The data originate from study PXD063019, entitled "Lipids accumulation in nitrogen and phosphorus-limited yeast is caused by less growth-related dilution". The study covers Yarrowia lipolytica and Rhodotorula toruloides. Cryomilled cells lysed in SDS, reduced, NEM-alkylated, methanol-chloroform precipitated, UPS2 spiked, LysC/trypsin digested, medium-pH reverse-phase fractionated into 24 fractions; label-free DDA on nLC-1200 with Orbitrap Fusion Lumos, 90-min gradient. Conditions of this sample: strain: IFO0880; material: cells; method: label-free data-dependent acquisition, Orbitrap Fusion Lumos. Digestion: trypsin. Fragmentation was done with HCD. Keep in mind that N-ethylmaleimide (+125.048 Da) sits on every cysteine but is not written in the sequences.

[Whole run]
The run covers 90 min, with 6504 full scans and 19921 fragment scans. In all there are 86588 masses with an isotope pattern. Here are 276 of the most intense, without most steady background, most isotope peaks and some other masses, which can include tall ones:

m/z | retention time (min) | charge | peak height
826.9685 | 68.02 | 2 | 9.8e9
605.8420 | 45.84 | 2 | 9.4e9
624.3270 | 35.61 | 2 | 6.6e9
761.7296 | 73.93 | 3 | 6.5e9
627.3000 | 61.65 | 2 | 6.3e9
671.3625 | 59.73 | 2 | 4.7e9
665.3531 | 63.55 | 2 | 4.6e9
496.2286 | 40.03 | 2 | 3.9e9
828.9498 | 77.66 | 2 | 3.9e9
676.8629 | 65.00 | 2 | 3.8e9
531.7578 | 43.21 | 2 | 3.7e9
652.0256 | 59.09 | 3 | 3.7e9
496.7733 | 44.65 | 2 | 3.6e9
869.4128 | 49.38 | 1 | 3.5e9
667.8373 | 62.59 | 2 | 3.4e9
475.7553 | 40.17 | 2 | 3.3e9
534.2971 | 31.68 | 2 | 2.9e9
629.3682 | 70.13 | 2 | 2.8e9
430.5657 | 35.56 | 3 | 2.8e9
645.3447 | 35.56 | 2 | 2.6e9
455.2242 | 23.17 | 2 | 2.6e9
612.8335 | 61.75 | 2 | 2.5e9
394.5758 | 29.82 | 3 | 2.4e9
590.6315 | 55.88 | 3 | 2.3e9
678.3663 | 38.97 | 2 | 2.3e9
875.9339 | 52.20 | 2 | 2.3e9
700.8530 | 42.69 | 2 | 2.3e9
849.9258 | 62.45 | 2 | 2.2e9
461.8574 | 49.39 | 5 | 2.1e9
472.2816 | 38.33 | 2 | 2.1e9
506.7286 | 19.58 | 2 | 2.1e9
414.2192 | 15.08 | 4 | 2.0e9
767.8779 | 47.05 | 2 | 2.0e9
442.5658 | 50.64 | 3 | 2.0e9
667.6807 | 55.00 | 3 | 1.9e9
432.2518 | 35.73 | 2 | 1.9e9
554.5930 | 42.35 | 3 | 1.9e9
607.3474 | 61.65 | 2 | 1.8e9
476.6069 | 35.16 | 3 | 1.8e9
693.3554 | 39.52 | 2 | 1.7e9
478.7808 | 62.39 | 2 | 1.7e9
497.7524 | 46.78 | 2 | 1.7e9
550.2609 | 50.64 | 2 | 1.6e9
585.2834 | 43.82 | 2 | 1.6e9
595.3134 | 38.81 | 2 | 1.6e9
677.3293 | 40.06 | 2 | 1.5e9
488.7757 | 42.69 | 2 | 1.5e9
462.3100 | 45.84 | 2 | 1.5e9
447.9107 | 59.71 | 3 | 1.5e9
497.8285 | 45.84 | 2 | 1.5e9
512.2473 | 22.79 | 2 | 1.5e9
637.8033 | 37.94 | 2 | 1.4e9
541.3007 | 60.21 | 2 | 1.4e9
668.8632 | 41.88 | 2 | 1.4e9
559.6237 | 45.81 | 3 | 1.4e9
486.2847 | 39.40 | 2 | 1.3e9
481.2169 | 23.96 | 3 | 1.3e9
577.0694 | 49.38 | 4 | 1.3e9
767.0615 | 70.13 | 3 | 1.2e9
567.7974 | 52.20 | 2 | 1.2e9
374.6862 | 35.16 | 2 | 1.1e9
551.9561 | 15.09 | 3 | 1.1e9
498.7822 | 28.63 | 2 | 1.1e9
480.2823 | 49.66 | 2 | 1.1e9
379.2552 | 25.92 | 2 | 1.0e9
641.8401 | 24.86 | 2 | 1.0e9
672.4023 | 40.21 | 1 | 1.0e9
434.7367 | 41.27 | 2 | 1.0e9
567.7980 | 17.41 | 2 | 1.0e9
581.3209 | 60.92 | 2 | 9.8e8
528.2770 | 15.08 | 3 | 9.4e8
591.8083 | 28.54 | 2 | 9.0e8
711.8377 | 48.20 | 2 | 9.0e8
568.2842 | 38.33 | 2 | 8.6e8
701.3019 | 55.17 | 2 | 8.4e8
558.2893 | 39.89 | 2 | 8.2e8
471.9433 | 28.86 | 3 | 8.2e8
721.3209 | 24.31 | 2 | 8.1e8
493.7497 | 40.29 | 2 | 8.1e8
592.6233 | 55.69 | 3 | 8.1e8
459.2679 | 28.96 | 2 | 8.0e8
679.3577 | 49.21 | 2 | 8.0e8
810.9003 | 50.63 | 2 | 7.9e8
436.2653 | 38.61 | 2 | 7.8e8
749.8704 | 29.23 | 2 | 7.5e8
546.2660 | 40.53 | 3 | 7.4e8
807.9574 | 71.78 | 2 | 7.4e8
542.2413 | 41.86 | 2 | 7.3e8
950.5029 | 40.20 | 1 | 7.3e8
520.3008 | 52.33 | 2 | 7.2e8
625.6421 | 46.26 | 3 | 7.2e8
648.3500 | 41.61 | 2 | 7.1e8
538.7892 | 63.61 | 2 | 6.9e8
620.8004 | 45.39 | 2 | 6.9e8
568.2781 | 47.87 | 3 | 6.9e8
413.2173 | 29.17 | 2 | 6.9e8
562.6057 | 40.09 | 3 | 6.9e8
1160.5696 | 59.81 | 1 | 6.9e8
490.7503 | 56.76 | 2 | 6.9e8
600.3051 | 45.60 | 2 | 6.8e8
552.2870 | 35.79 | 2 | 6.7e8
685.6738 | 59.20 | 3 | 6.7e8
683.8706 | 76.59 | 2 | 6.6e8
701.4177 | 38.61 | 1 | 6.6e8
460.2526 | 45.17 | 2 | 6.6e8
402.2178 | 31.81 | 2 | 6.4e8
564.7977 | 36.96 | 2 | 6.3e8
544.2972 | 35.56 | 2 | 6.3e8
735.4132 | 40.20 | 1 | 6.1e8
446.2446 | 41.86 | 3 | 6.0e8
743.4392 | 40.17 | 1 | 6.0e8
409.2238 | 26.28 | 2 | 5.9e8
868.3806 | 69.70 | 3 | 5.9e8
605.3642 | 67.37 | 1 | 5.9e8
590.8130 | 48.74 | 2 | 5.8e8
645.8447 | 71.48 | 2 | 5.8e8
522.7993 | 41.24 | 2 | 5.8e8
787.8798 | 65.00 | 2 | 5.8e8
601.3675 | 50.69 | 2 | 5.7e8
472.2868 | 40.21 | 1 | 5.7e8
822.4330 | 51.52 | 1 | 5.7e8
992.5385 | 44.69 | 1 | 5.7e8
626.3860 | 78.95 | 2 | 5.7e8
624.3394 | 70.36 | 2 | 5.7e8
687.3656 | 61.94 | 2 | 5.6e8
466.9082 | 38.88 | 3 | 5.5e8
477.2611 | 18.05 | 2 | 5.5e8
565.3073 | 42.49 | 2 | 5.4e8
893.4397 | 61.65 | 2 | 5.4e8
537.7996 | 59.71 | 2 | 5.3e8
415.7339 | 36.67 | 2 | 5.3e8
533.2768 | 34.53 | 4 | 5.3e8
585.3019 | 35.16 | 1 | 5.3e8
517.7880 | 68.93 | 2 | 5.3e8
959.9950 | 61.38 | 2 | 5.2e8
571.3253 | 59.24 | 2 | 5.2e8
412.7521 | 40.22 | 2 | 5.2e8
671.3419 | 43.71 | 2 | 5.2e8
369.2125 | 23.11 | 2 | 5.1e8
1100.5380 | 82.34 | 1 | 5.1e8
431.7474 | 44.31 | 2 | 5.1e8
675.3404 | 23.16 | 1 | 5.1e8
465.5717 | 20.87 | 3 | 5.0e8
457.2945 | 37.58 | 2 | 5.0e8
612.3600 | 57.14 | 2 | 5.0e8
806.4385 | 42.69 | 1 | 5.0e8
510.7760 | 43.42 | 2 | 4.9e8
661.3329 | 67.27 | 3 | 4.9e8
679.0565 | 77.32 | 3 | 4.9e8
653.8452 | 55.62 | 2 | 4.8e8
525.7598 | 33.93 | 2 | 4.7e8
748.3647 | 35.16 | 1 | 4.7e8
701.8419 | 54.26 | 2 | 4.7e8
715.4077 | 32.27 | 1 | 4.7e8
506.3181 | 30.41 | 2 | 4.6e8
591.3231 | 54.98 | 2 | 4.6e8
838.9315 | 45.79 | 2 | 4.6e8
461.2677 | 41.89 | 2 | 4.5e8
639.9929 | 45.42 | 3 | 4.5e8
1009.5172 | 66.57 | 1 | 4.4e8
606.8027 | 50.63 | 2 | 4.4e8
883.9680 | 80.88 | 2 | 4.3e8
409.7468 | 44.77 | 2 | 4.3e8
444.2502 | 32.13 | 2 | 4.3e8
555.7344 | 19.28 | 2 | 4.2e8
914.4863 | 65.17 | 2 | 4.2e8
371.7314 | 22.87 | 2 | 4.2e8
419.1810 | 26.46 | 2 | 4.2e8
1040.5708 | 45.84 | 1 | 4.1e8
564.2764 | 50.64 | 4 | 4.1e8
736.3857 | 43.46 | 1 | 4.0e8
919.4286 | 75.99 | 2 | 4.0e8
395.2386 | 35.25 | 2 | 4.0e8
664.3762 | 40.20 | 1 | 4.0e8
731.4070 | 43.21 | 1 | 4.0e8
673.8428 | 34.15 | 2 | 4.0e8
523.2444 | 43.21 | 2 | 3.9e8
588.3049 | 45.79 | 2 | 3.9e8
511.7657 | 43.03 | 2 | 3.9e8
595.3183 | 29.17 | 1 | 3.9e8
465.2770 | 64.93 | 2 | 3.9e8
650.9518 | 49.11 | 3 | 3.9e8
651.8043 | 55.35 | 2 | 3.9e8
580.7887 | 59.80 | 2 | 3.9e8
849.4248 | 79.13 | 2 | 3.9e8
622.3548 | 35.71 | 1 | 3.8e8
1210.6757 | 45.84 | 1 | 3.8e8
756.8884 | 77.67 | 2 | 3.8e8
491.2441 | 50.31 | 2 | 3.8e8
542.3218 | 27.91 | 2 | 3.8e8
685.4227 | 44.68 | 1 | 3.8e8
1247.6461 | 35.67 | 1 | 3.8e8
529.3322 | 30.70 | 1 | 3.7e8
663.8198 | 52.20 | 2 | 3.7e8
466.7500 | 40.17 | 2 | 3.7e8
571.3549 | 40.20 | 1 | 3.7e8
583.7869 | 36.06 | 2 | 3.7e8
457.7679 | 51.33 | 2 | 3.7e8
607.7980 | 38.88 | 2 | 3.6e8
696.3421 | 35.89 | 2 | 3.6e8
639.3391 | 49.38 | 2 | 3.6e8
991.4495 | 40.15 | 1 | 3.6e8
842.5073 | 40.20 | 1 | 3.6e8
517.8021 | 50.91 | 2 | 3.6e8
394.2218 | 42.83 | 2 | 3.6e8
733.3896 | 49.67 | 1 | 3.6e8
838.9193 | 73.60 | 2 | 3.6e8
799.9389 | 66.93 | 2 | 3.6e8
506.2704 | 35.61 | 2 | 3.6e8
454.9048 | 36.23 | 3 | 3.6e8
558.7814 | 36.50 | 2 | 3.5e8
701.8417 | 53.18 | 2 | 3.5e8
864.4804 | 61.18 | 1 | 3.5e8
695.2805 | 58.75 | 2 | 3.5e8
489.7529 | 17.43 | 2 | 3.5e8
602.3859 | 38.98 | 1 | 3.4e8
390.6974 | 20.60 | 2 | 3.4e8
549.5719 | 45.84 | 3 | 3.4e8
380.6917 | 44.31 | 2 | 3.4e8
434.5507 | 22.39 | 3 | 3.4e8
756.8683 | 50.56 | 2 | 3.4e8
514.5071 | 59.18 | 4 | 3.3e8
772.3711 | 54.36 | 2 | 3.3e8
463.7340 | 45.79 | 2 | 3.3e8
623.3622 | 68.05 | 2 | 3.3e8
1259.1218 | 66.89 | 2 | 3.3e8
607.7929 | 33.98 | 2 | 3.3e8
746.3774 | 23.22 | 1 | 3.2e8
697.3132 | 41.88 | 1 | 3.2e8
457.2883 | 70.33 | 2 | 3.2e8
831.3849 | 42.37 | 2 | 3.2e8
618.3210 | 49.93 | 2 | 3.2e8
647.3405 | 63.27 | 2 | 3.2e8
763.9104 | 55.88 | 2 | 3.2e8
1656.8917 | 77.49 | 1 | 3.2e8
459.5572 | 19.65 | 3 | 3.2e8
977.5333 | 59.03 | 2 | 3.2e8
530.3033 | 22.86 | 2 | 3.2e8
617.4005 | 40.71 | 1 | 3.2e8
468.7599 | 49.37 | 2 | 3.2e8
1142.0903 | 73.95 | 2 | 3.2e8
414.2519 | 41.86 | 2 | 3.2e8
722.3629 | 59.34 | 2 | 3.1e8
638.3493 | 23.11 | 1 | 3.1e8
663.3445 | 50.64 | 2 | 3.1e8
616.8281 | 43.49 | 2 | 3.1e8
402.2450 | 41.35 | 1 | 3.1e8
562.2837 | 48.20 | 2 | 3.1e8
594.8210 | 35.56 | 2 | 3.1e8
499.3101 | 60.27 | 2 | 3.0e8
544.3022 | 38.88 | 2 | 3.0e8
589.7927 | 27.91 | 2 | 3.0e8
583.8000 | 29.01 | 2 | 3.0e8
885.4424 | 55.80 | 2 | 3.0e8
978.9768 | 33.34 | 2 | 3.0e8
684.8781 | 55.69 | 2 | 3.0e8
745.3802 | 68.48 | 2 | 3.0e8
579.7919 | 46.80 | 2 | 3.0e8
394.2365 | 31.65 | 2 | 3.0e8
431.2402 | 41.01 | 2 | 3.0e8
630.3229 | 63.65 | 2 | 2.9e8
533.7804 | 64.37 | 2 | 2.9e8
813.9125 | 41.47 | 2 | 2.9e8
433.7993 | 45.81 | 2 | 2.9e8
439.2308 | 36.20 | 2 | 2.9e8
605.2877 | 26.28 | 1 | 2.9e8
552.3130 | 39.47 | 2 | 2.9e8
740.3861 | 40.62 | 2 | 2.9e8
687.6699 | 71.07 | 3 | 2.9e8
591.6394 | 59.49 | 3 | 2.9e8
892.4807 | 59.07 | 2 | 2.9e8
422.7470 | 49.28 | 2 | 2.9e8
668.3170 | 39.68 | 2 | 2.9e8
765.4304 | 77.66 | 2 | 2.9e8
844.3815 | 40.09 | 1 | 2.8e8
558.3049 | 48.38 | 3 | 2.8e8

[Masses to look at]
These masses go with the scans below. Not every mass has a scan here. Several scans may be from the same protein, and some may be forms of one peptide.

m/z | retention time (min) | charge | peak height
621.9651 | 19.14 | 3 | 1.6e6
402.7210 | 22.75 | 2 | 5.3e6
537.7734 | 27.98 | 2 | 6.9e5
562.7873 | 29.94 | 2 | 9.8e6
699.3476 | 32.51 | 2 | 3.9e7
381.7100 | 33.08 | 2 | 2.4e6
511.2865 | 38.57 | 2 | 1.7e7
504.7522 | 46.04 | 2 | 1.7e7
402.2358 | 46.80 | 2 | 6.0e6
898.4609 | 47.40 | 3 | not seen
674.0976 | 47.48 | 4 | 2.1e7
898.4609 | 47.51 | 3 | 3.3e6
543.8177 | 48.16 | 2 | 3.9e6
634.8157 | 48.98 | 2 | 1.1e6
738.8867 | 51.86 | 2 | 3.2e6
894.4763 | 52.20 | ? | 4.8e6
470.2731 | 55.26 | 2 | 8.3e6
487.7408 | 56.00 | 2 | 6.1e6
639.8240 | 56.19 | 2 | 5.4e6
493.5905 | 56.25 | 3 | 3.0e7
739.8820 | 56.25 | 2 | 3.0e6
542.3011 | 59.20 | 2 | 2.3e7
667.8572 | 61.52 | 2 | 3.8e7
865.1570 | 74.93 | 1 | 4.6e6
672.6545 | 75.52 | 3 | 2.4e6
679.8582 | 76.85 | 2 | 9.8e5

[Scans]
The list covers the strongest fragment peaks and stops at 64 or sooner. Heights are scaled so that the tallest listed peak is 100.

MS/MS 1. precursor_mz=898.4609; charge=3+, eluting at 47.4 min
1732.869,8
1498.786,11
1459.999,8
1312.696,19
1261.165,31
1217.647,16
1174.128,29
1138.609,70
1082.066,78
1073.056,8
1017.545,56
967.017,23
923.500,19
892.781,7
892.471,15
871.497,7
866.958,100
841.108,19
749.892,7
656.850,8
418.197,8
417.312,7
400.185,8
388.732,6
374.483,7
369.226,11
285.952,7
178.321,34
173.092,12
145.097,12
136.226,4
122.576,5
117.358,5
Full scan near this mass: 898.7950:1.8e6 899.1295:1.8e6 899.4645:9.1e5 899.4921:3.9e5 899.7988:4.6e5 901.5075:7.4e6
Peak identities: a2 = 145.10, b2 = 173.09, y3 = 369.23, b5-H2O = 400.19, b5 = 418.20, y13²⁺ = 656.85, y15²⁺ = 749.89, y25³⁺ = 841.11, y17²⁺ = 866.96, y8 = 871.50, parent-H2O³⁺ = 892.47, parent-NH3³⁺ = 892.78, y18²⁺ = 923.50, y19²⁺ = 967.02, y20²⁺ = 1017.55, y21-H2O²⁺ = 1073.06, y21²⁺ = 1082.07, y22²⁺ = 1138.61, y23²⁺ = 1174.13, y24²⁺ = 1217.65, y25²⁺ = 1261.17, y13 = 1312.70, y15 = 1498.79
First choice: TASSALETSLPHSVGPESATTTAKPPR
Confidence: 0.99
Competing matches: n/a
Source protein: Delta-9 fatty acid desaturase (SCD, A0A191UMV5)

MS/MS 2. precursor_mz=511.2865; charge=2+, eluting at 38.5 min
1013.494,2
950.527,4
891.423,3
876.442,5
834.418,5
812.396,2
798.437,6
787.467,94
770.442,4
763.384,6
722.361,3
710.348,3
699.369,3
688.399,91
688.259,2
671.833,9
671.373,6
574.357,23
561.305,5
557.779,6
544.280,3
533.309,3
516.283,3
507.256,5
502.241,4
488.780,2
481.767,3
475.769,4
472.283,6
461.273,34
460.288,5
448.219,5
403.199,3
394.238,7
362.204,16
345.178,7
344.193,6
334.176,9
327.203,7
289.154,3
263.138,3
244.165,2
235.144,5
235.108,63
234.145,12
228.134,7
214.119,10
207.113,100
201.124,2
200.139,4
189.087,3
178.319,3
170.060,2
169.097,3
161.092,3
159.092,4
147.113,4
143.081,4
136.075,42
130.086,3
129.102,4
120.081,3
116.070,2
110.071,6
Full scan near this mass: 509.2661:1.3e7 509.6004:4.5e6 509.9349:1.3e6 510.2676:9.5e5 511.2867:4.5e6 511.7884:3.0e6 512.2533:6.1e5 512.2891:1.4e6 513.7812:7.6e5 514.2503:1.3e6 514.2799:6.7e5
Peak identities: y1-H2O = 129.10, y1-NH3 = 130.09, imm. Y = 136.08, y1 = 147.11, internal NI-CO = 200.14, a2 = 207.11, internal VN = 214.12, internal NI = 228.13, y2 = 234.15, b2 = 235.11, internal YV-CO = 235.14, internal YV = 263.14, internal VNI = 327.20, b3 = 334.18, y3-H2O = 344.19, y3-NH3 = 345.18, y3 = 362.20, y7²⁺ = 394.24, b4 = 448.22, y4 = 461.27, y8²⁺ = 475.77, a5 = 533.31, b5-NH3 = 544.28, b5 = 561.31, y5 = 574.36, y6-NH3 = 671.37, y6 = 688.40, y7-NH3 = 770.44, y7 = 787.47, y8 = 950.53
First choice: AYVNIVQSK
Confidence: 0.99
Competing matches: n/a
Source protein: methylisocitrate lyase (FGENESH: predicted gene_5.234, A0A0K3CD57)

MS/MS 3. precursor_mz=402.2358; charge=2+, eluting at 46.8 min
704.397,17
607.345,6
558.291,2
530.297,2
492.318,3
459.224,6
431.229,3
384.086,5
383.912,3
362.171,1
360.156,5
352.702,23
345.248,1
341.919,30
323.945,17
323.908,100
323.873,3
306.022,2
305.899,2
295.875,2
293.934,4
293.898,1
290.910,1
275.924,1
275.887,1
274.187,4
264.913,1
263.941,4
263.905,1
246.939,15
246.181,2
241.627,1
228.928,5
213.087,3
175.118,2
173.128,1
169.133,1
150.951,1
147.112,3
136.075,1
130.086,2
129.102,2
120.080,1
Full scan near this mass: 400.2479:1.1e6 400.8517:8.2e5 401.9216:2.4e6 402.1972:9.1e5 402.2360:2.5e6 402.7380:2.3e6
Peak identities: imm. F = 120.08, y1-H2O = 129.10, y1-NH3 = 130.09, y1 = 147.11, a2 = 169.13, y2 = 246.18, y3 = 345.25, y6²⁺ = 352.70, internal PDF = 360.16, internal DFV = 362.17, a4 = 431.23, b4 = 459.22, y4 = 492.32, a5 = 530.30, b5 = 558.29, y5 = 607.35, y6 = 704.40
First choice: VPDFVVK
Confidence: 0.99
Competing matches: n/a
Source protein: Shugoshin C-terminal domain-containing protein (AAT19DRAFT_15454, A0A2T0A7A7)

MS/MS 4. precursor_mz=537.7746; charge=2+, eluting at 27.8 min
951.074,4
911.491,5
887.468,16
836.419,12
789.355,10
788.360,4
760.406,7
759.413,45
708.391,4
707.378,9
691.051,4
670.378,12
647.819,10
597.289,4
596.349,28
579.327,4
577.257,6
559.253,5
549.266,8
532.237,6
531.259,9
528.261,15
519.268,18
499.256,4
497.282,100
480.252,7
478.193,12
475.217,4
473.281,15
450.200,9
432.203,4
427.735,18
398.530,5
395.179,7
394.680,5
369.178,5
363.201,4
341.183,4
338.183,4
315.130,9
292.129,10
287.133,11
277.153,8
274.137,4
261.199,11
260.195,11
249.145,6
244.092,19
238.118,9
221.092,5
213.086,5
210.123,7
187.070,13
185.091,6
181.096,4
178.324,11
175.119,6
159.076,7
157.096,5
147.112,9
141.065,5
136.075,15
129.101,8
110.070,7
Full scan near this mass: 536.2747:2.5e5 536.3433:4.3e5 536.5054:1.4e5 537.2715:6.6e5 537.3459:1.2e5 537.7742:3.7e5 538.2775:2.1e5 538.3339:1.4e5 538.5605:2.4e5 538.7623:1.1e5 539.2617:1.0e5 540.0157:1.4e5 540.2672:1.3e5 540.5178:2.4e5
Peak identities: no assignments
First choice: unidentified

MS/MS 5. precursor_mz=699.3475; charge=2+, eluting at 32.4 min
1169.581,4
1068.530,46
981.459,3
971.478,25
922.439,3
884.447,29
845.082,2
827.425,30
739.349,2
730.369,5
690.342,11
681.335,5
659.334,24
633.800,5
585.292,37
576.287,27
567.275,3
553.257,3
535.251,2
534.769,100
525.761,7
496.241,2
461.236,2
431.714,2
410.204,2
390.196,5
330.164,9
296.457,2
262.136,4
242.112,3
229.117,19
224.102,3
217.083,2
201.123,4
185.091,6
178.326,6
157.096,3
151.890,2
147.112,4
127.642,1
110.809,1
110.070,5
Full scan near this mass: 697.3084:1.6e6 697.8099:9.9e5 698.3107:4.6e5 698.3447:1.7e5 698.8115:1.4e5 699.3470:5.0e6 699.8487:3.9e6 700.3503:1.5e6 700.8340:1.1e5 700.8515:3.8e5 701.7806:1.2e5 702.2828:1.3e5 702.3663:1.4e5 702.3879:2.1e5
Peak identities: y1 = 147.11, internal PS-CO = 157.10, internal PS = 185.09, a2 = 201.12, internal DT = 217.08, internal PSG-H2O = 224.10, b2 = 229.12, internal PSG = 242.11, y2 = 262.14, b3 = 330.16, y4 = 390.20, internal PSGPA = 410.20, y5 = 461.24, b5-H2O = 496.24, y12-H2O²⁺ = 525.76, y12²⁺ = 534.77, b6-H2O = 553.26, y13-H2O²⁺ = 576.29, y13²⁺ = 585.29, y14-H2O²⁺ = 633.80, y7 = 659.33, parent-H2O²⁺ = 690.34, y8 = 730.37, b8 = 739.35, y9 = 827.43, y10 = 884.45, y11 = 971.48, y12 = 1068.53, y13 = 1169.58
First choice: LDTPSGPAPTAGADK
Confidence: 0.99
Competing matches: n/a
Source protein: RHTO0S02e00628g1_1 (RHTO0S_02e00628g, A0A061AFL4)

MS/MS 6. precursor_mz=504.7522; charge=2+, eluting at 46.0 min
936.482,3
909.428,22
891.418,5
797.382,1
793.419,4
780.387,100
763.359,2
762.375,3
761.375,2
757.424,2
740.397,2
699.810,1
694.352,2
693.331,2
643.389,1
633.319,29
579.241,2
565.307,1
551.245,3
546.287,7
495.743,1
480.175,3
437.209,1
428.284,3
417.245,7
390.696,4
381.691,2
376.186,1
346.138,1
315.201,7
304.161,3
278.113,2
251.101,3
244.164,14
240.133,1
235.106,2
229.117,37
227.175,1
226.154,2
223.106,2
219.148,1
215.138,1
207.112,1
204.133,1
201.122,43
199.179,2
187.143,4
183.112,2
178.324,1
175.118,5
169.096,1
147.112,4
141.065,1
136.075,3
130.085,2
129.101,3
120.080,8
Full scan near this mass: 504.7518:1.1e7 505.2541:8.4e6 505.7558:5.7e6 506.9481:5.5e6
Peak identities: imm. F = 120.08, y1 = 175.12, a2 = 201.12, internal FS-CO = 207.11, b2 = 229.12, internal FS = 235.11, y2 = 304.16, b3 = 376.19, y6-H2O²⁺ = 381.69, y6²⁺ = 390.70, y3 = 417.25, parent-H2O²⁺ = 495.74, y4 = 546.29, y5 = 633.32, y6-H2O = 762.38, y6-NH3 = 763.36, y6 = 780.39, y7-H2O = 891.42, y7 = 909.43
First choice: VEFSELER
Confidence: 0.99
Competing matches: n/a
Source protein: RHTO0S13e01926g1_1 (RHTO0S_13e01926g, A0A061BIH9)

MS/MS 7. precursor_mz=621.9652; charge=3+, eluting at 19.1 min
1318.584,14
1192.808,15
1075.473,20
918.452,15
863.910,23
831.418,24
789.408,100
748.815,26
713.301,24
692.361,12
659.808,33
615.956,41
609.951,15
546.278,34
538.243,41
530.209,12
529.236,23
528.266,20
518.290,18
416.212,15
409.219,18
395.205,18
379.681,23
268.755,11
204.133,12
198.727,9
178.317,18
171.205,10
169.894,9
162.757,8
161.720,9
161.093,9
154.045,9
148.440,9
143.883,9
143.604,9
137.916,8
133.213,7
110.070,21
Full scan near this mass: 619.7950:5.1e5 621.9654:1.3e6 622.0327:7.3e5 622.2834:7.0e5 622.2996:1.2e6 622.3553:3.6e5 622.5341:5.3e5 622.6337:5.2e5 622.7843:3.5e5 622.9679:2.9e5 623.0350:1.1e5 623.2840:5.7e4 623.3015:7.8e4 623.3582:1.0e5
Peak identities: imm. H = 110.07, y2 = 204.13, b7²⁺ = 379.68, y9²⁺ = 395.21, b4 = 409.22, y5-NH3 = 416.21, b5-H2O = 528.27, b10-H2O²⁺ = 529.24, internal PDSTE = 530.21, b10²⁺ = 538.24, b5 = 546.28, parent-H2O³⁺ = 615.96, y14²⁺ = 659.81, y8 = 692.36, y9 = 789.41, y18²⁺ = 863.91, y10 = 918.45, b10 = 1075.47
First choice: HSLAHPDSTEPSTAAGTGK
Confidence: 0.90
Competing matches: n/a
Source protein: Zn(2)-C6 transcription factor (Rt10032_c23g6659, A0A511KQJ7)

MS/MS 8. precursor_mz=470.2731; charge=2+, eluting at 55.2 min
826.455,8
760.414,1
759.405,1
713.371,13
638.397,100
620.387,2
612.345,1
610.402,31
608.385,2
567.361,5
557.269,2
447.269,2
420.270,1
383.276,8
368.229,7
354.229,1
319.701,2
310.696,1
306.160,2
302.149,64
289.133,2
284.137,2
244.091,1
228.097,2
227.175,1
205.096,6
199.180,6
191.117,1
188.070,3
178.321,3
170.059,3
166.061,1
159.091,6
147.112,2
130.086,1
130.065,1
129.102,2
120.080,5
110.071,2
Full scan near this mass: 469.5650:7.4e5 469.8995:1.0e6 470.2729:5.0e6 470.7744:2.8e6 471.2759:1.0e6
Peak identities: imm. W = 159.09, a2 = 199.18, y1 = 205.10, b2 = 227.18, y2-H2O = 284.14, y2 = 302.15, b6-H2O²⁺ = 310.70, b6²⁺ = 319.70, b7²⁺ = 368.23, b3 = 383.28, y5 = 557.27, b5 = 567.36, a6 = 610.40, b6-H2O = 620.39, b6 = 638.40, y6 = 713.37, y7 = 826.46
First choice: ILRPSAPW
Confidence: 0.99
Competing matches: n/a
Source protein: BY PROTMAP: gi|472586133|gb|EMS23661.1| methyltransferase type 11 [Rhodosporidium toruloides NP11] gi|647397783|emb|CDR41041.1| RHTO0S05e11078g1_1 [Rhodosporidium toruloides] (FGENESH: predicted gene_12.320, A0A0K3CKY1)

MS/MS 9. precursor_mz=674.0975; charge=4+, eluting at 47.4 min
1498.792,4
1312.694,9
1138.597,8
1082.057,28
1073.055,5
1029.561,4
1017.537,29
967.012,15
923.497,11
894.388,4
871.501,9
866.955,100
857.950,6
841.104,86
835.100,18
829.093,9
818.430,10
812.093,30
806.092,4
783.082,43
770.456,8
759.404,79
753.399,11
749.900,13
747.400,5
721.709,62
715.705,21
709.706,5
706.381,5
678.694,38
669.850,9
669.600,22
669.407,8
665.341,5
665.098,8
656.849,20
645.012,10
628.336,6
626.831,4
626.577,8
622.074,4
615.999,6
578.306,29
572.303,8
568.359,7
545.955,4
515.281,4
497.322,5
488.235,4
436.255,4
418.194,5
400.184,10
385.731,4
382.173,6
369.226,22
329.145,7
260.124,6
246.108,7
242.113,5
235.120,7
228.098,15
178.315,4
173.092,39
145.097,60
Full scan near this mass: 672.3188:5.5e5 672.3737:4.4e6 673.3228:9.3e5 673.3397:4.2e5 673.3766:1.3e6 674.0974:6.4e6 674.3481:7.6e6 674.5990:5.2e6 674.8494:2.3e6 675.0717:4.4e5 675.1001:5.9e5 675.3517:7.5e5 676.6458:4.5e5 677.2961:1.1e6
The same neutral mass as scan 1, at another charge and at about the same time. Shared peaks include that scan's y15²⁺, y17²⁺, y18²⁺, y19²⁺, y20²⁺, y21²⁺, y22²⁺ and y25³⁺.
Peak identities: a2 = 145.10, b2 = 173.09, internal ASS-H2O = 228.10, internal PH = 235.12, b3-H2O = 242.11, internal ASS = 246.11, b3 = 260.12, b4-H2O = 329.15, y3 = 369.23, y7²⁺ = 385.73, b5-H2O = 400.18, b5 = 418.19, y8²⁺ = 436.26, y4 = 497.32, y16³⁺ = 545.96, y5 = 568.36, y17³⁺ = 578.31, y18³⁺ = 616.00, y12²⁺ = 628.34, y19³⁺ = 645.01, y13²⁺ = 656.85, y6 = 669.41, parent-H2O⁴⁺ = 669.60, parent-NH3⁴⁺ = 669.85, y20³⁺ = 678.69, y14²⁺ = 706.38, y21³⁺ = 721.71, y15²⁺ = 749.90, y22³⁺ = 759.40, y7 = 770.46, y23³⁺ = 783.08, y24³⁺ = 812.09, y16²⁺ = 818.43, y25³⁺ = 841.10, y17-H2O²⁺ = 857.95, y17²⁺ = 866.96, y8 = 871.50, y18²⁺ = 923.50, y19²⁺ = 967.01, y20²⁺ = 1017.54, y21-H2O²⁺ = 1073.06, y21²⁺ = 1082.06, y22²⁺ = 1138.60, y13 = 1312.69, y15 = 1498.79
First choice: TASSALETSLPHSVGPESATTTAKPPR
Confidence: 0.99
Competing matches: n/a
Source protein: Delta-9 fatty acid desaturase (SCD, A0A191UMV5)

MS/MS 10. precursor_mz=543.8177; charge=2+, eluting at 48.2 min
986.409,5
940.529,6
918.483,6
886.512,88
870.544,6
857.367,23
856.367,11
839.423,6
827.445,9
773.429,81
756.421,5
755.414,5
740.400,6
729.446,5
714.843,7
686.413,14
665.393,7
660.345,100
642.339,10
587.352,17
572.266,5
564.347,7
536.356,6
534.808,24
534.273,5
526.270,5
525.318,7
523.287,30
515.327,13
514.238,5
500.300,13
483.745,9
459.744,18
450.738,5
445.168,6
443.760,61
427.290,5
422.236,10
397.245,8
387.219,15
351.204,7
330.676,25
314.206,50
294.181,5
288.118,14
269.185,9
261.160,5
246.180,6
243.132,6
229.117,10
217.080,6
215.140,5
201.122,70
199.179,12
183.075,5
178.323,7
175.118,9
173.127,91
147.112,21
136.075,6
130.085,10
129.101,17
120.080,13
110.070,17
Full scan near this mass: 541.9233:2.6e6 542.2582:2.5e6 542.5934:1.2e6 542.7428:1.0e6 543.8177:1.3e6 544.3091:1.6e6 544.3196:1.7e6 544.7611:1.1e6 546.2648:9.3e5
Peak identities: imm. H = 110.07, imm. F = 120.08, y1-H2O = 129.10, y1-NH3 = 130.09, y1 = 147.11, a2 = 173.13, b2 = 201.12, y2 = 294.18, b3 = 314.21, y6²⁺ = 330.68, y3 = 351.20, y7²⁺ = 387.22, y4 = 422.24, b4 = 427.29, y8²⁺ = 443.76, y9²⁺ = 500.30, y5 = 523.29, parent-H2O²⁺ = 534.81, a5 = 536.36, b5 = 564.35, y6-H2O = 642.34, y6 = 660.35, b6 = 665.39, y7-H2O = 755.41, y7 = 773.43, y8 = 886.51, b9 = 940.53
First choice: SLLIHTAGFK
Confidence: 0.99
Competing matches: n/a
Source protein: FGENESH: predicted gene_7.28 protein (FGENESH: predicted gene_7.28, A0A0K3CGU0)

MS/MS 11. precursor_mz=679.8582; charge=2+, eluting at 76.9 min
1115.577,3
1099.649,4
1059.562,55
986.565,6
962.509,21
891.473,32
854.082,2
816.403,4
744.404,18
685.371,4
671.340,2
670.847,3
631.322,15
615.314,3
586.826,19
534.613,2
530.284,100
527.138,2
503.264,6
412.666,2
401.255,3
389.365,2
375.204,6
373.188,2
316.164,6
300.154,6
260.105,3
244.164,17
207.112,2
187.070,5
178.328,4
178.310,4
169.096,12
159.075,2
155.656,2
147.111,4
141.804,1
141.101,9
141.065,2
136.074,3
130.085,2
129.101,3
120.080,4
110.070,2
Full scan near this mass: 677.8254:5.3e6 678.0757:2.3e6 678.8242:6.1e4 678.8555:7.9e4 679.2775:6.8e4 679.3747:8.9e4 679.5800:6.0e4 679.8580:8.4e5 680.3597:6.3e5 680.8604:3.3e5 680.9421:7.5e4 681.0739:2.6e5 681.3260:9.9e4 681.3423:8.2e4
Peak identities: imm. F = 120.08, y1-H2O = 129.10, y1-NH3 = 130.09, internal PA-CO = 141.10, y1 = 147.11, a2 = 159.08, internal PA = 169.10, b2 = 187.07, y2 = 244.16, internal QM = 260.11, b3 = 300.15, internal PAF = 316.16, y3 = 375.20, y4 = 503.26, y9²⁺ = 530.28, y10²⁺ = 586.83, b6 = 615.31, y5 = 631.32, parent-H2O²⁺ = 670.85, parent-NH3²⁺ = 671.34, y6 = 744.40, y7 = 891.47, y8 = 962.51, y9 = 1059.56
First choice: ADLPAFLQQMPK
Confidence: 0.99
Competing matches: n/a
Source protein: RHTO0S03e04060g1_1 (RHTO0S_03e04060g, A0A061ALV1)

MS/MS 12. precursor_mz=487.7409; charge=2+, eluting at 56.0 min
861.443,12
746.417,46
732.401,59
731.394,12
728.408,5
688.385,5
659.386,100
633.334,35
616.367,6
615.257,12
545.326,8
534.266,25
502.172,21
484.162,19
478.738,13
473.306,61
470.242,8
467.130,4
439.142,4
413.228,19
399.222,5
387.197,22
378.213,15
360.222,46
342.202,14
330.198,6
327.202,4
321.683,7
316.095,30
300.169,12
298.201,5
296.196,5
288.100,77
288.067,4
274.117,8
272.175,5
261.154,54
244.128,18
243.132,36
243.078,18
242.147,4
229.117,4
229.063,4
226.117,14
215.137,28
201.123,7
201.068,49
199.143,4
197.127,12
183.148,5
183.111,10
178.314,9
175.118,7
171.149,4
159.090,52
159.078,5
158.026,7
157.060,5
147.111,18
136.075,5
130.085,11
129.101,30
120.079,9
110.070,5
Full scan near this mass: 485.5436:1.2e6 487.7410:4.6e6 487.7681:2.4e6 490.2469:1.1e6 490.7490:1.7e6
Peak identities: y1-H2O = 129.10, y1-NH3 = 130.09, y1 = 147.11, imm. W = 159.09, a1 = 201.07, y2-NH3 = 244.13, y2 = 261.15, internal WL-CO = 272.18, internal SW = 274.12, a2 = 288.10, internal WL = 300.17, b2 = 316.10, y5-NH3²⁺ = 321.68, internal LVN = 327.20, y5²⁺ = 330.20, y3 = 360.22, y4 = 473.31, parent-H2O²⁺ = 478.74, b3-H2O = 484.16, b3 = 502.17, b4 = 615.26, y5 = 659.39, y6-H2O = 728.41, y6 = 746.42
First choice: CSWLVNK
Confidence: 0.99
Competing matches: n/a
Source protein: (2E,6E)-farnesyl diphosphate synthase (FGENESH: predicted gene_3.177, A0A0K3CBF5)

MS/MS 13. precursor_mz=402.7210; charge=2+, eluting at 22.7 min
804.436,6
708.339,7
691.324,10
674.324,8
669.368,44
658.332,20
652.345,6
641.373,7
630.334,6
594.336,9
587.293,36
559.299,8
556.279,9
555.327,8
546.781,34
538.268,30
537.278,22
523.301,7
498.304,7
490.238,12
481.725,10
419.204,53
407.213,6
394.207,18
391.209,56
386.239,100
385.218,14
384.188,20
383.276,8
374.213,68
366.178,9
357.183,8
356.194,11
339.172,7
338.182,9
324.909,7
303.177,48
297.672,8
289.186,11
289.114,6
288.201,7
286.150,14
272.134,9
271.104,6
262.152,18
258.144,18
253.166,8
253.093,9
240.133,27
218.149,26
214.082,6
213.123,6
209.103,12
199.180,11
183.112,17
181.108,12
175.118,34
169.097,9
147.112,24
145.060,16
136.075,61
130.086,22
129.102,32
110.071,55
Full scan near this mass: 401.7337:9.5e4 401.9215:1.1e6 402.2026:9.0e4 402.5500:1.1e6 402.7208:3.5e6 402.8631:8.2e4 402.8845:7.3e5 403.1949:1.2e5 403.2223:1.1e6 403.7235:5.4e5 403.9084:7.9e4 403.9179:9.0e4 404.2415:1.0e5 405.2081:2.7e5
Peak identities: no assignments
First choice: not identified

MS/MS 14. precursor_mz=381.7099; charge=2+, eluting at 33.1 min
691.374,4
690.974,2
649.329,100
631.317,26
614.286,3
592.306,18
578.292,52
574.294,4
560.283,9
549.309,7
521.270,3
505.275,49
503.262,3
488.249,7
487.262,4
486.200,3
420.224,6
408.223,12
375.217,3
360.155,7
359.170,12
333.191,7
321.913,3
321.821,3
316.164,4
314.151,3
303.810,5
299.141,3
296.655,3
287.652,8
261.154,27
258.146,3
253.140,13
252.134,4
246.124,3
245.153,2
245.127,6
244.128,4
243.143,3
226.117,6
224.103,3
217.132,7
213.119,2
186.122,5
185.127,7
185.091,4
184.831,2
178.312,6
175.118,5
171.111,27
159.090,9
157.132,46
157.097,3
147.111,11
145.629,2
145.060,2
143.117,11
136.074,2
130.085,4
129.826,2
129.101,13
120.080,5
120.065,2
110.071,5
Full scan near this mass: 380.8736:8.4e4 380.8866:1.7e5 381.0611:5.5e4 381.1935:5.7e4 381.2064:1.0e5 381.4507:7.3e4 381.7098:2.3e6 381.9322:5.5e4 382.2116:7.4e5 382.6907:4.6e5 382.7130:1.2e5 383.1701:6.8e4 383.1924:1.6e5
Peak identities: imm. F = 120.08, y1-H2O = 129.10, y1-NH3 = 130.09, a2 = 143.12, internal GS = 145.06, y1 = 147.11, internal SP-CO = 157.10, b2 = 171.11, internal SP = 185.09, internal PF-CO = 217.13, y2-H2O = 243.14, y2-NH3 = 244.13, internal PF = 245.13, y4²⁺ = 253.14, b3 = 258.15, y2 = 261.15, y5-H2O²⁺ = 287.65, y5²⁺ = 296.66, y6-H2O²⁺ = 316.16, internal PFN = 359.17, y3 = 408.22, y4-H2O = 487.26, y4-NH3 = 488.25, y4 = 505.28, y5-H2O = 574.29, y5 = 592.31, y6-H2O = 631.32, y6 = 649.33
First choice: IGSPFNK
Confidence: 0.95
Competing matches: n/a
Source protein: BY PROTMAP: gi|472586137|gb|EMS23665.1| aldehyde dehydrogenase [Rhodosporidium toruloides NP11] gi|647397778|emb|CDR41031.1| RHTO0S05e10990g1_1 [Rhodosporidium toruloides] (FGENESH: predicted gene_12.316, A0A0K3CPB6)

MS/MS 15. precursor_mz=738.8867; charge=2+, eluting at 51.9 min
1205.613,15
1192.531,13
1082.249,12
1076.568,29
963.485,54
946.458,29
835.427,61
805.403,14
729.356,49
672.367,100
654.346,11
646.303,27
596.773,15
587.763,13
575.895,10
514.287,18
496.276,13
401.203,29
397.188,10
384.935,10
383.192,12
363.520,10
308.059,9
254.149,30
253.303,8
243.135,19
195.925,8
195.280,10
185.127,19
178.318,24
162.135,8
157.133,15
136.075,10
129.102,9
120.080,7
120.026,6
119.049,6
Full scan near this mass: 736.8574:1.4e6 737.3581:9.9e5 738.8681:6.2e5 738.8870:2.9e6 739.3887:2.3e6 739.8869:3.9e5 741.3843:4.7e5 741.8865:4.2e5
Peak identities: y1-H2O = 129.10, imm. Y = 136.08, internal LE = 243.14, b3-H2O = 254.15, b4-H2O = 383.19, b4 = 401.20, b5-H2O = 496.28, b5 = 514.29, y7-H2O = 654.35, y7 = 672.37, b7 = 805.40, y8 = 835.43, y9-NH3 = 946.46, y9 = 963.49, y10 = 1076.57, y11 = 1205.61
First choice: GTLEIQYPSGVQGK
Confidence: 0.90
Competing matches: n/a
Source protein: methylisocitrate lyase (FGENESH: predicted gene_5.234, A0A0K3CD57)

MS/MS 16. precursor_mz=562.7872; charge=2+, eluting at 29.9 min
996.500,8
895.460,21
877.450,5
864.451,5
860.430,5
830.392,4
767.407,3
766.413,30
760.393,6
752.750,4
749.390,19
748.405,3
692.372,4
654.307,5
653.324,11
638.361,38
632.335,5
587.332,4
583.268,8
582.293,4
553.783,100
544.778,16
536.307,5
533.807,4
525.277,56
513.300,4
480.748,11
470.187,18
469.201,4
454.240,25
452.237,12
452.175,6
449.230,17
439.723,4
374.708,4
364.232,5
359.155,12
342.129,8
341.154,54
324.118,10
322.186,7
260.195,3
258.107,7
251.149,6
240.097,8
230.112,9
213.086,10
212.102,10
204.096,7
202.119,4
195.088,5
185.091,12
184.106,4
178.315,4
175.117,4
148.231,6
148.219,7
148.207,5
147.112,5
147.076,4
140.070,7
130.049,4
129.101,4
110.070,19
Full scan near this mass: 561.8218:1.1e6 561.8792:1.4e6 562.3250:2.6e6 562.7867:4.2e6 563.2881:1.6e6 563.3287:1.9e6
Peak identities: imm. H = 110.07, y1-NH3 = 130.05, y1 = 147.08, internal HG = 195.09, a2 = 202.12, y2 = 204.10, b2-H2O = 212.10, b2-NH3 = 213.09, b2 = 230.11, internal EQ-H2O = 240.10, internal IH = 251.15, internal EQ = 258.11, internal AIH = 322.19, y3 = 341.15, b3-NH3 = 342.13, b3 = 359.16, y8-NH3²⁺ = 439.72, b8-H2O²⁺ = 452.24, y4 = 454.24, b4-H2O = 469.20, b4-NH3 = 470.19, b9-H2O²⁺ = 480.75, y5 = 525.28, parent-H2O²⁺ = 553.78, b5-H2O = 582.29, b5-NH3 = 583.27, y6 = 638.36, b6-H2O = 653.32, b6-NH3 = 654.31, y7-NH3 = 749.39, y7 = 766.41, y8-H2O = 877.45, y8 = 895.46, y9 = 996.50
First choice: QTEQLAIHGQ
Confidence: 0.99
Competing matches: n/a
Source protein: Phosphomannomutase (FGENESH: predicted gene_1.781, A0A0K3C8W8)

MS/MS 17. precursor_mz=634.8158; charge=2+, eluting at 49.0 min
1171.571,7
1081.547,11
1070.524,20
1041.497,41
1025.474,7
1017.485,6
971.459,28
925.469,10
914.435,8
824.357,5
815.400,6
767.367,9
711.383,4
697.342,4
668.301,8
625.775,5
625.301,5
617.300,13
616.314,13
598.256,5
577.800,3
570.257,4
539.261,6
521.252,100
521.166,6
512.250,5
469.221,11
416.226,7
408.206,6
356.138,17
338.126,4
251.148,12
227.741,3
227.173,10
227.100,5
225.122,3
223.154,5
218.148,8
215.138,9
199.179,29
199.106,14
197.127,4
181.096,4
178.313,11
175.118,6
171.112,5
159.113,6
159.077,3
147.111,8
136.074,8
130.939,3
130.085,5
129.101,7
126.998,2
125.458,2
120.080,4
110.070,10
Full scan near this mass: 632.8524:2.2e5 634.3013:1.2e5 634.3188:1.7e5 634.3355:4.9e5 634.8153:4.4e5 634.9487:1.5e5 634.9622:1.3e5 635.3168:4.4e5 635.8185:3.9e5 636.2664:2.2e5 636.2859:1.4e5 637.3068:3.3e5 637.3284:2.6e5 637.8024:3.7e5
Peak identities: imm. F = 120.08, imm. Y = 136.07, a2 = 171.11, y1 = 175.12, b2-H2O = 181.10, b2 = 199.11, y4-H2O = 521.25, y4 = 539.26, y5 = 668.30, y6 = 767.37, y7 = 914.44, y8 = 971.46, y9 = 1070.52, y10 = 1171.57
First choice: PTVGFVEYNSR
Confidence: 0.99
Competing matches: n/a
Source protein: BY PROTMAP: gi|472582085|gb|EMS19787.1| splicing factor, arginine/serine-rich 4 [Rhodosporidium toruloides NP11] gi|647394323|emb|CDR35552.1| RHTO0S01e01860g1_1 [Rhodosporidium toruloides] (FGENESH: predicted gene_10.269, A0A0K3CQT7)

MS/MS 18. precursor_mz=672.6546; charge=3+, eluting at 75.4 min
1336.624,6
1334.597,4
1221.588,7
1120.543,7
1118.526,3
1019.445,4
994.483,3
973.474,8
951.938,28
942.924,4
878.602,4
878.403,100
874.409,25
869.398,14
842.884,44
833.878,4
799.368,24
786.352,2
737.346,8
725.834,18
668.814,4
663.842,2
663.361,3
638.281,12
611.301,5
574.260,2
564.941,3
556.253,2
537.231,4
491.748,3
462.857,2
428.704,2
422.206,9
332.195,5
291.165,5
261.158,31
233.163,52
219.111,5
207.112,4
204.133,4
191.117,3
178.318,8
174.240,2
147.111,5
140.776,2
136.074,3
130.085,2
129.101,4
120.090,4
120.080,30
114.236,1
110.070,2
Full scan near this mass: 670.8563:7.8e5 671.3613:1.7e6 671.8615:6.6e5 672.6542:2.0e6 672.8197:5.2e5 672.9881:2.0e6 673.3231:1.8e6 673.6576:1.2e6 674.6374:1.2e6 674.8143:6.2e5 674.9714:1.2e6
Peak identities: imm. H = 110.07, imm. F = 120.08, y1-H2O = 129.10, y1-NH3 = 130.09, y1 = 147.11, internal FA-CO = 191.12, y2 = 204.13, internal FA = 219.11, a2 = 233.16, b2 = 261.16, y3 = 291.17, b3 = 332.20, y4 = 422.21, y8-H2O²⁺ = 428.70, y5 = 537.23, y11²⁺ = 611.30, y6 = 638.28, y12²⁺ = 668.81, y13²⁺ = 725.83, y7 = 737.35, y14²⁺ = 799.37, y15-H2O²⁺ = 833.88, y15²⁺ = 842.88, y16-H2O²⁺ = 869.40, y8 = 874.41, y16²⁺ = 878.40, y17-H2O²⁺ = 942.92, y17²⁺ = 951.94, y9 = 973.47, y10 = 1120.54, y11 = 1221.59, y12 = 1336.62
First choice: IFASFNDTFVHVTDMSGK
Confidence: 0.99
Competing matches: n/a
Source protein: Ribosomal protein S11-domain containing protein (AAT19DRAFT_9265, A0A2T0AJK2)

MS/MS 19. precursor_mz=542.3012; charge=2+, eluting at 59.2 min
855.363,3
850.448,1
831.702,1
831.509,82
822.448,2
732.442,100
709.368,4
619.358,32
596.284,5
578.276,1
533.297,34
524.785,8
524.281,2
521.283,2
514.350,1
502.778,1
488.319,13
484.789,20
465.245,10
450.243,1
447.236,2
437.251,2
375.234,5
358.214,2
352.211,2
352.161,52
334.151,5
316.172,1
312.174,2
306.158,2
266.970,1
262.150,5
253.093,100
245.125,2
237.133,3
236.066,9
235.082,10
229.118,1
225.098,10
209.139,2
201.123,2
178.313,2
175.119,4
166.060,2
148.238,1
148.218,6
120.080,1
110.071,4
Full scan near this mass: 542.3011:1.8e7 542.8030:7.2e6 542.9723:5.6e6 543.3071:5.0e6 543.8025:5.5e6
Peak identities: imm. H = 110.07, y1 = 175.12, internal LS = 201.12, internal HV-CO = 209.14, a2 = 225.10, b2-H2O = 235.08, internal HV = 237.13, y2-NH3 = 245.13, b2 = 253.09, y2 = 262.15, b3-H2O = 334.15, b3 = 352.16, internal LML = 358.21, y3 = 375.23, a4 = 437.25, b4-H2O = 447.24, b4 = 465.25, y8²⁺ = 484.79, y4 = 488.32, parent-H2O²⁺ = 533.30, b5-H2O = 578.28, b5 = 596.28, y5 = 619.36, b6 = 709.37, y6 = 732.44, b7 = 822.45, y7 = 831.51
First choice: DHVLMLLSR
Confidence: 0.99
Competing matches: n/a
Source protein: RHTO0S02e00628g1_1 (RHTO0S_02e00628g, A0A061AFL4)

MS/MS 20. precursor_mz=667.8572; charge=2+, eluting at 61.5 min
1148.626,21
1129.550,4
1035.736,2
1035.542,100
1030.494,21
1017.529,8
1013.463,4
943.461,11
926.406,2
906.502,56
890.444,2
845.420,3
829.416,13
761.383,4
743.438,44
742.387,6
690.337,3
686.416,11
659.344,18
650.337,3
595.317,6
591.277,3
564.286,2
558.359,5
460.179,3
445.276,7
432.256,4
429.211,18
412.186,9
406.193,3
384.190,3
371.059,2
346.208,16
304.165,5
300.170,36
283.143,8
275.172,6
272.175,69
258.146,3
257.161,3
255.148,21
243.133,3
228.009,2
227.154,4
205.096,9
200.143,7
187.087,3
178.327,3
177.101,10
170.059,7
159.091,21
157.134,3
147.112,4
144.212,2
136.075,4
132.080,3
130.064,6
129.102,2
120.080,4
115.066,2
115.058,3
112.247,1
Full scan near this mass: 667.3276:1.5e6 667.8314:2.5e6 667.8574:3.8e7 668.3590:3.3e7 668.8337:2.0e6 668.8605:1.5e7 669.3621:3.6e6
Peak identities: y1-H2O = 129.10, imm. Y = 136.08, y1 = 147.11, imm. W = 159.09, internal LE = 243.13, y2-H2O = 257.16, y2-NH3 = 258.15, a2 = 272.18, y2 = 275.17, b2 = 300.17, y3 = 346.21, internal LEY = 406.19, b3 = 429.21, y4 = 445.28, y5 = 558.36, parent-NH3²⁺ = 659.34, y7 = 686.42, y8 = 743.44, b8 = 890.44, y9 = 906.50, y10-H2O = 1017.53, y10 = 1035.54, y11 = 1148.63
First choice: WLEYGGALVAQK
Confidence: 0.99
Competing matches: n/a
Source protein: Uncharacterized protein (Rt10032_c10g4286, A0A511KIR7)
Likely interfering peptide: GFVSNSFYSGLR (2+, m/z 667.33): b2 = 205.10, b3 = 304.17, y4 = 432.26, y5 = 595.32, y6 = 742.39, y7 = 829.42, y8 = 943.46, y9 = 1030.49

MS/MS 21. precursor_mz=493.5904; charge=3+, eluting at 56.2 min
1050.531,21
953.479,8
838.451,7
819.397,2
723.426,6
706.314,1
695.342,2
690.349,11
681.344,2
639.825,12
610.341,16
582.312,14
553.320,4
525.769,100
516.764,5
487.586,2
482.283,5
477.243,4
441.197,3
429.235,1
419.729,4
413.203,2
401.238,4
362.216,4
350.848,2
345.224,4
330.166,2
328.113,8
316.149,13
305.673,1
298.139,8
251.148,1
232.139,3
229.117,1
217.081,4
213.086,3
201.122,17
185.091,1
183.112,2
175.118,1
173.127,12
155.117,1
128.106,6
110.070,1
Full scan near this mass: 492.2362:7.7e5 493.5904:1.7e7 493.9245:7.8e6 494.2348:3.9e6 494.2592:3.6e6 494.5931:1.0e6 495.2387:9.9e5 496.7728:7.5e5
Peak identities: imm. H = 110.07, a2 = 173.13, y1 = 175.12, b2-H2O = 183.11, internal PD-CO = 185.09, b2 = 201.12, internal PD = 213.09, internal TD = 217.08, internal DL = 229.12, y2 = 232.14, internal HL = 251.15, b3-H2O = 298.14, y6²⁺ = 305.67, b3 = 316.15, internal PDD = 328.11, internal TDL = 330.17, y3 = 345.22, y7²⁺ = 362.22, a4 = 401.24, y8²⁺ = 419.73, b4 = 429.24, internal DLPD = 441.20, y9²⁺ = 477.24, y4 = 482.28, parent-H2O³⁺ = 487.59, y10-H2O²⁺ = 516.76, y10²⁺ = 525.77, y5 = 553.32, y11²⁺ = 582.31, y6 = 610.34, y12²⁺ = 639.83, y13-H2O²⁺ = 681.34, y13²⁺ = 690.35, y7 = 723.43, y8 = 838.45, y9 = 953.48, y10 = 1050.53
First choice: VTDLPDDLGAHLGR
Confidence: 0.99
Competing matches: n/a
Source protein: BY PROTMAP: gi|472586618|gb|EMS24137.1| histidine triad nucleotide binding protein [Rhodosporidium toruloides NP11] gi|647398027|emb|CDR41591.1| RHTO0S06e03290g1_1 [Rhodosporidium toruloides] (FGENESH: predicted gene_3.313, A0A0K3CFM1)

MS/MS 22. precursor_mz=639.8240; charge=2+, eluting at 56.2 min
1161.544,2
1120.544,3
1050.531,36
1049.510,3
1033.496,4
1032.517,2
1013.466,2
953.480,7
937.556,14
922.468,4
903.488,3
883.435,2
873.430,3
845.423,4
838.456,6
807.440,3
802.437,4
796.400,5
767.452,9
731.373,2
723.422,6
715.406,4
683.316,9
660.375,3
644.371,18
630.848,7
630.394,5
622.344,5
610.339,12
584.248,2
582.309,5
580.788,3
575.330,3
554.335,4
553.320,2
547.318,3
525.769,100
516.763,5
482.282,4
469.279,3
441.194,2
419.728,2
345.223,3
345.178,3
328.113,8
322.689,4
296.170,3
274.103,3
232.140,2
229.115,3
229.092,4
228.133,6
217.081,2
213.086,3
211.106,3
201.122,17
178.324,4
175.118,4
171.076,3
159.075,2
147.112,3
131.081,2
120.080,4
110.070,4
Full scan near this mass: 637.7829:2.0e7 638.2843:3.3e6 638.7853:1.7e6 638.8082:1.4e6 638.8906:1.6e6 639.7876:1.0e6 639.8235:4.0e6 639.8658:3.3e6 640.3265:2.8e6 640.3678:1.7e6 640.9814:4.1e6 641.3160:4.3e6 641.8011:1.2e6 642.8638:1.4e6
Relative to scan 21, this peptide measures about 200.12 Da lighter. Shared peaks include scan 21's y6, y7, y8, y8²⁺, y9, y10, y10²⁺ and y11²⁺. Moved by the same mass: scan 21's b4 to 229.12 (b2 here).
Peak identities: imm. H = 110.07, y1 = 175.12, a2 = 201.12, b2-H2O = 211.11, internal PD = 213.09, b2 = 229.12, y2 = 232.14, internal PDD = 328.11, y3 = 345.22, y8²⁺ = 419.73, b4 = 441.19, y4 = 482.28, y10-H2O²⁺ = 516.76, y10²⁺ = 525.77, y5 = 553.32, y11²⁺ = 582.31, y6 = 610.34, y7 = 723.42, y8 = 838.46, y9 = 953.48, y10-H2O = 1032.52, y10-NH3 = 1033.50, y10 = 1050.53
First choice: DLPDDLGAHLGR
Confidence: 0.99
Competing matches: n/a
Source protein: BY PROTMAP: gi|472586618|gb|EMS24137.1| histidine triad nucleotide binding protein [Rhodosporidium toruloides NP11] gi|647398027|emb|CDR41591.1| RHTO0S06e03290g1_1 [Rhodosporidium toruloides] (FGENESH: predicted gene_3.313, A0A0K3CFM1)

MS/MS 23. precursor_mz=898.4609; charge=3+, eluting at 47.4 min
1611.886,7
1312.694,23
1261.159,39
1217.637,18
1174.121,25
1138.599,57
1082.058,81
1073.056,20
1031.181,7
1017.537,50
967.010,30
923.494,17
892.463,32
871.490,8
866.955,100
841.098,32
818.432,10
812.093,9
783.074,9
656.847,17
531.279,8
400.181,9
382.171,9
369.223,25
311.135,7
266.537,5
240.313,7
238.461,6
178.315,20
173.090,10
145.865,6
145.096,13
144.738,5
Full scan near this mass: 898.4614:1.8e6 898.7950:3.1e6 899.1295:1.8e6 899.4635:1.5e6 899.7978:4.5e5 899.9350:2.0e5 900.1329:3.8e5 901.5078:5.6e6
Same precursor as scan 1 and at about the same time. Shared peaks include scan 1's y19²⁺, y20²⁺, y21²⁺, y22²⁺, y23²⁺, y24²⁺, y25²⁺ and y25³⁺.
Peak identities: a2 = 145.10, b2 = 173.09, y3 = 369.22, b5-H2O = 400.18, b6 = 531.28, y13²⁺ = 656.85, y24³⁺ = 812.09, y16²⁺ = 818.43, y25³⁺ = 841.10, y17²⁺ = 866.96, y8 = 871.49, parent-H2O³⁺ = 892.46, y18²⁺ = 923.49, y19²⁺ = 967.01, y20²⁺ = 1017.54, y21-H2O²⁺ = 1073.06, y21²⁺ = 1082.06, y22²⁺ = 1138.60, y23²⁺ = 1174.12, y24²⁺ = 1217.64, y25²⁺ = 1261.16, y13 = 1312.69
First choice: TASSALETSLPHSVGPESATTTAKPPR
Confidence: 0.99
Competing matches: n/a
Source protein: Delta-9 fatty acid desaturase (SCD, A0A191UMV5)

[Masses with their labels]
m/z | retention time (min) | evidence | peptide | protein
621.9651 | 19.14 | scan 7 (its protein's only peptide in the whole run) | HSLAHPDSTEPSTAAGTGK | Zn(2)-C6 transcription factor (A0A511KQJ7) (rests on one peptide)
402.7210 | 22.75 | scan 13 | no label | -
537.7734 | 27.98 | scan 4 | no label | -
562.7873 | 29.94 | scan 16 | QTEQLAIHGQ | Phosphomannomutase (A0A0K3C8W8)
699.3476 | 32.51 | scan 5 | LDTPSGPAPTAGADK | RHTO0S02e00628g1_1 (A0A061AFL4)
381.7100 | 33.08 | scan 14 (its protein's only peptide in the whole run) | IGSPFNK | BY PROTMAP: gi|472586137|gb|EMS23665.1| aldehyde dehydrogenase [Rhodosporidium toruloides NP11] gi|647397778|emb|CDR41031.1| RHTO0S05e10990g1_1 [Rhodosporidium toruloides] (A0A0K3CPB6) (rests on one peptide)
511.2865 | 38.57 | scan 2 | AYVNIVQSK | methylisocitrate lyase (A0A0K3CD57)
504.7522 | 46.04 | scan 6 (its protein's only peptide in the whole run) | VEFSELER | RHTO0S13e01926g1_1 (A0A061BIH9) (rests on one peptide)
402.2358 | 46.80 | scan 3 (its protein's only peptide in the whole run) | VPDFVVK | Shugoshin C-terminal domain-containing protein (A0A2T0A7A7) (rests on one peptide)
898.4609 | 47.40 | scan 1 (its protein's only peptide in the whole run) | TASSALETSLPHSVGPESATTTAKPPR | SCD (rests on one peptide)
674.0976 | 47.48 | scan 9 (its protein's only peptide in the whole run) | TASSALETSLPHSVGPESATTTAKPPR | SCD (rests on one peptide)
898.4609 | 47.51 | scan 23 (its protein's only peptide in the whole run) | TASSALETSLPHSVGPESATTTAKPPR | SCD (rests on one peptide)
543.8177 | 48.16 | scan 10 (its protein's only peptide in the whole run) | SLLIHTAGFK | FGENESH: predicted gene_7.28 protein (A0A0K3CGU0) (rests on one peptide)
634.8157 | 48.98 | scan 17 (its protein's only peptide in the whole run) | PTVGFVEYNSR | BY PROTMAP: gi|472582085|gb|EMS19787.1| splicing factor, arginine/serine-rich 4 [Rhodosporidium toruloides NP11] gi|647394323|emb|CDR35552.1| RHTO0S01e01860g1_1 [Rhodosporidium toruloides] (A0A0K3CQT7) (rests on one peptide)
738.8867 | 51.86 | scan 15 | GTLEIQYPSGVQGK | methylisocitrate lyase (A0A0K3CD57)
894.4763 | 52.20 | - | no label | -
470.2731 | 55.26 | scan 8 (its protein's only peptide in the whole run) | ILRPSAPW | BY PROTMAP: gi|472586133|gb|EMS23661.1| methyltransferase type 11 [Rhodosporidium toruloides NP11] gi|647397783|emb|CDR41041.1| RHTO0S05e11078g1_1 [Rhodosporidium toruloides] (A0A0K3CKY1) (rests on one peptide)
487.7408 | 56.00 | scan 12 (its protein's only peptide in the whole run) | CSWLVNK | (2E,6E)-farnesyl diphosphate synthase (A0A0K3CBF5) (rests on one peptide)
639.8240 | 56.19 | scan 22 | DLPDDLGAHLGR | BY PROTMAP: gi|472586618|gb|EMS24137.1| histidine triad nucleotide binding protein [Rhodosporidium toruloides NP11] gi|647398027|emb|CDR41591.1| RHTO0S06e03290g1_1 [Rhodosporidium toruloides] (A0A0K3CFM1)
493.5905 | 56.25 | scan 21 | VTDLPDDLGAHLGR | BY PROTMAP: gi|472586618|gb|EMS24137.1| histidine triad nucleotide binding protein [Rhodosporidium toruloides NP11] gi|647398027|emb|CDR41591.1| RHTO0S06e03290g1_1 [Rhodosporidium toruloides] (A0A0K3CFM1)
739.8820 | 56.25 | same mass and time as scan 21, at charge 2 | VTDLPDDLGAHLGR | BY PROTMAP: gi|472586618|gb|EMS24137.1| histidine triad nucleotide binding protein [Rhodosporidium toruloides NP11] gi|647398027|emb|CDR41591.1| RHTO0S06e03290g1_1 [Rhodosporidium toruloides] (A0A0K3CFM1)
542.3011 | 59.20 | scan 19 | DHVLMLLSR | RHTO0S02e00628g1_1 (A0A061AFL4)
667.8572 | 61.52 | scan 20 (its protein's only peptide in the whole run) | WLEYGGALVAQK | Uncharacterized protein (A0A511KIR7) (rests on one peptide)
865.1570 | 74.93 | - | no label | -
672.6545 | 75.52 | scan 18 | IFASFNDTFVHVTDMSGK | Ribosomal protein S11-domain containing protein (A0A2T0AJK2)
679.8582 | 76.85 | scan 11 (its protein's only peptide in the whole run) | ADLPAFLQQMPK | RHTO0S03e04060g1_1 (A0A061ALV1) (rests on one peptide)

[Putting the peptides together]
- Scans 2 and 15: 2 peptides of methylisocitrate lyase (FGENESH: predicted gene_5.234, A0A0K3CD57). These scans cover residues 63-76 and 517-525 of its 992 residues.
- Scans 5 and 19: 2 peptides of RHTO0S02e00628g1_1 (RHTO0S_02e00628g, A0A061AFL4). These scans cover residues 38-52 and 597-605 of its 660 residues.
- Scans 21 and 22: 2 peptides of BY PROTMAP: gi|472586618|gb|EMS24137.1| histidine triad nucleotide binding protein [Rhodosporidium toruloides NP11] gi|647398027|emb|CDR41591.1| RHTO0S06e03290g1_1 [Rhodosporidium toruloides] (FGENESH: predicted gene_3.313, A0A0K3CFM1). These scans cover residues 103-116 of its 214 residues.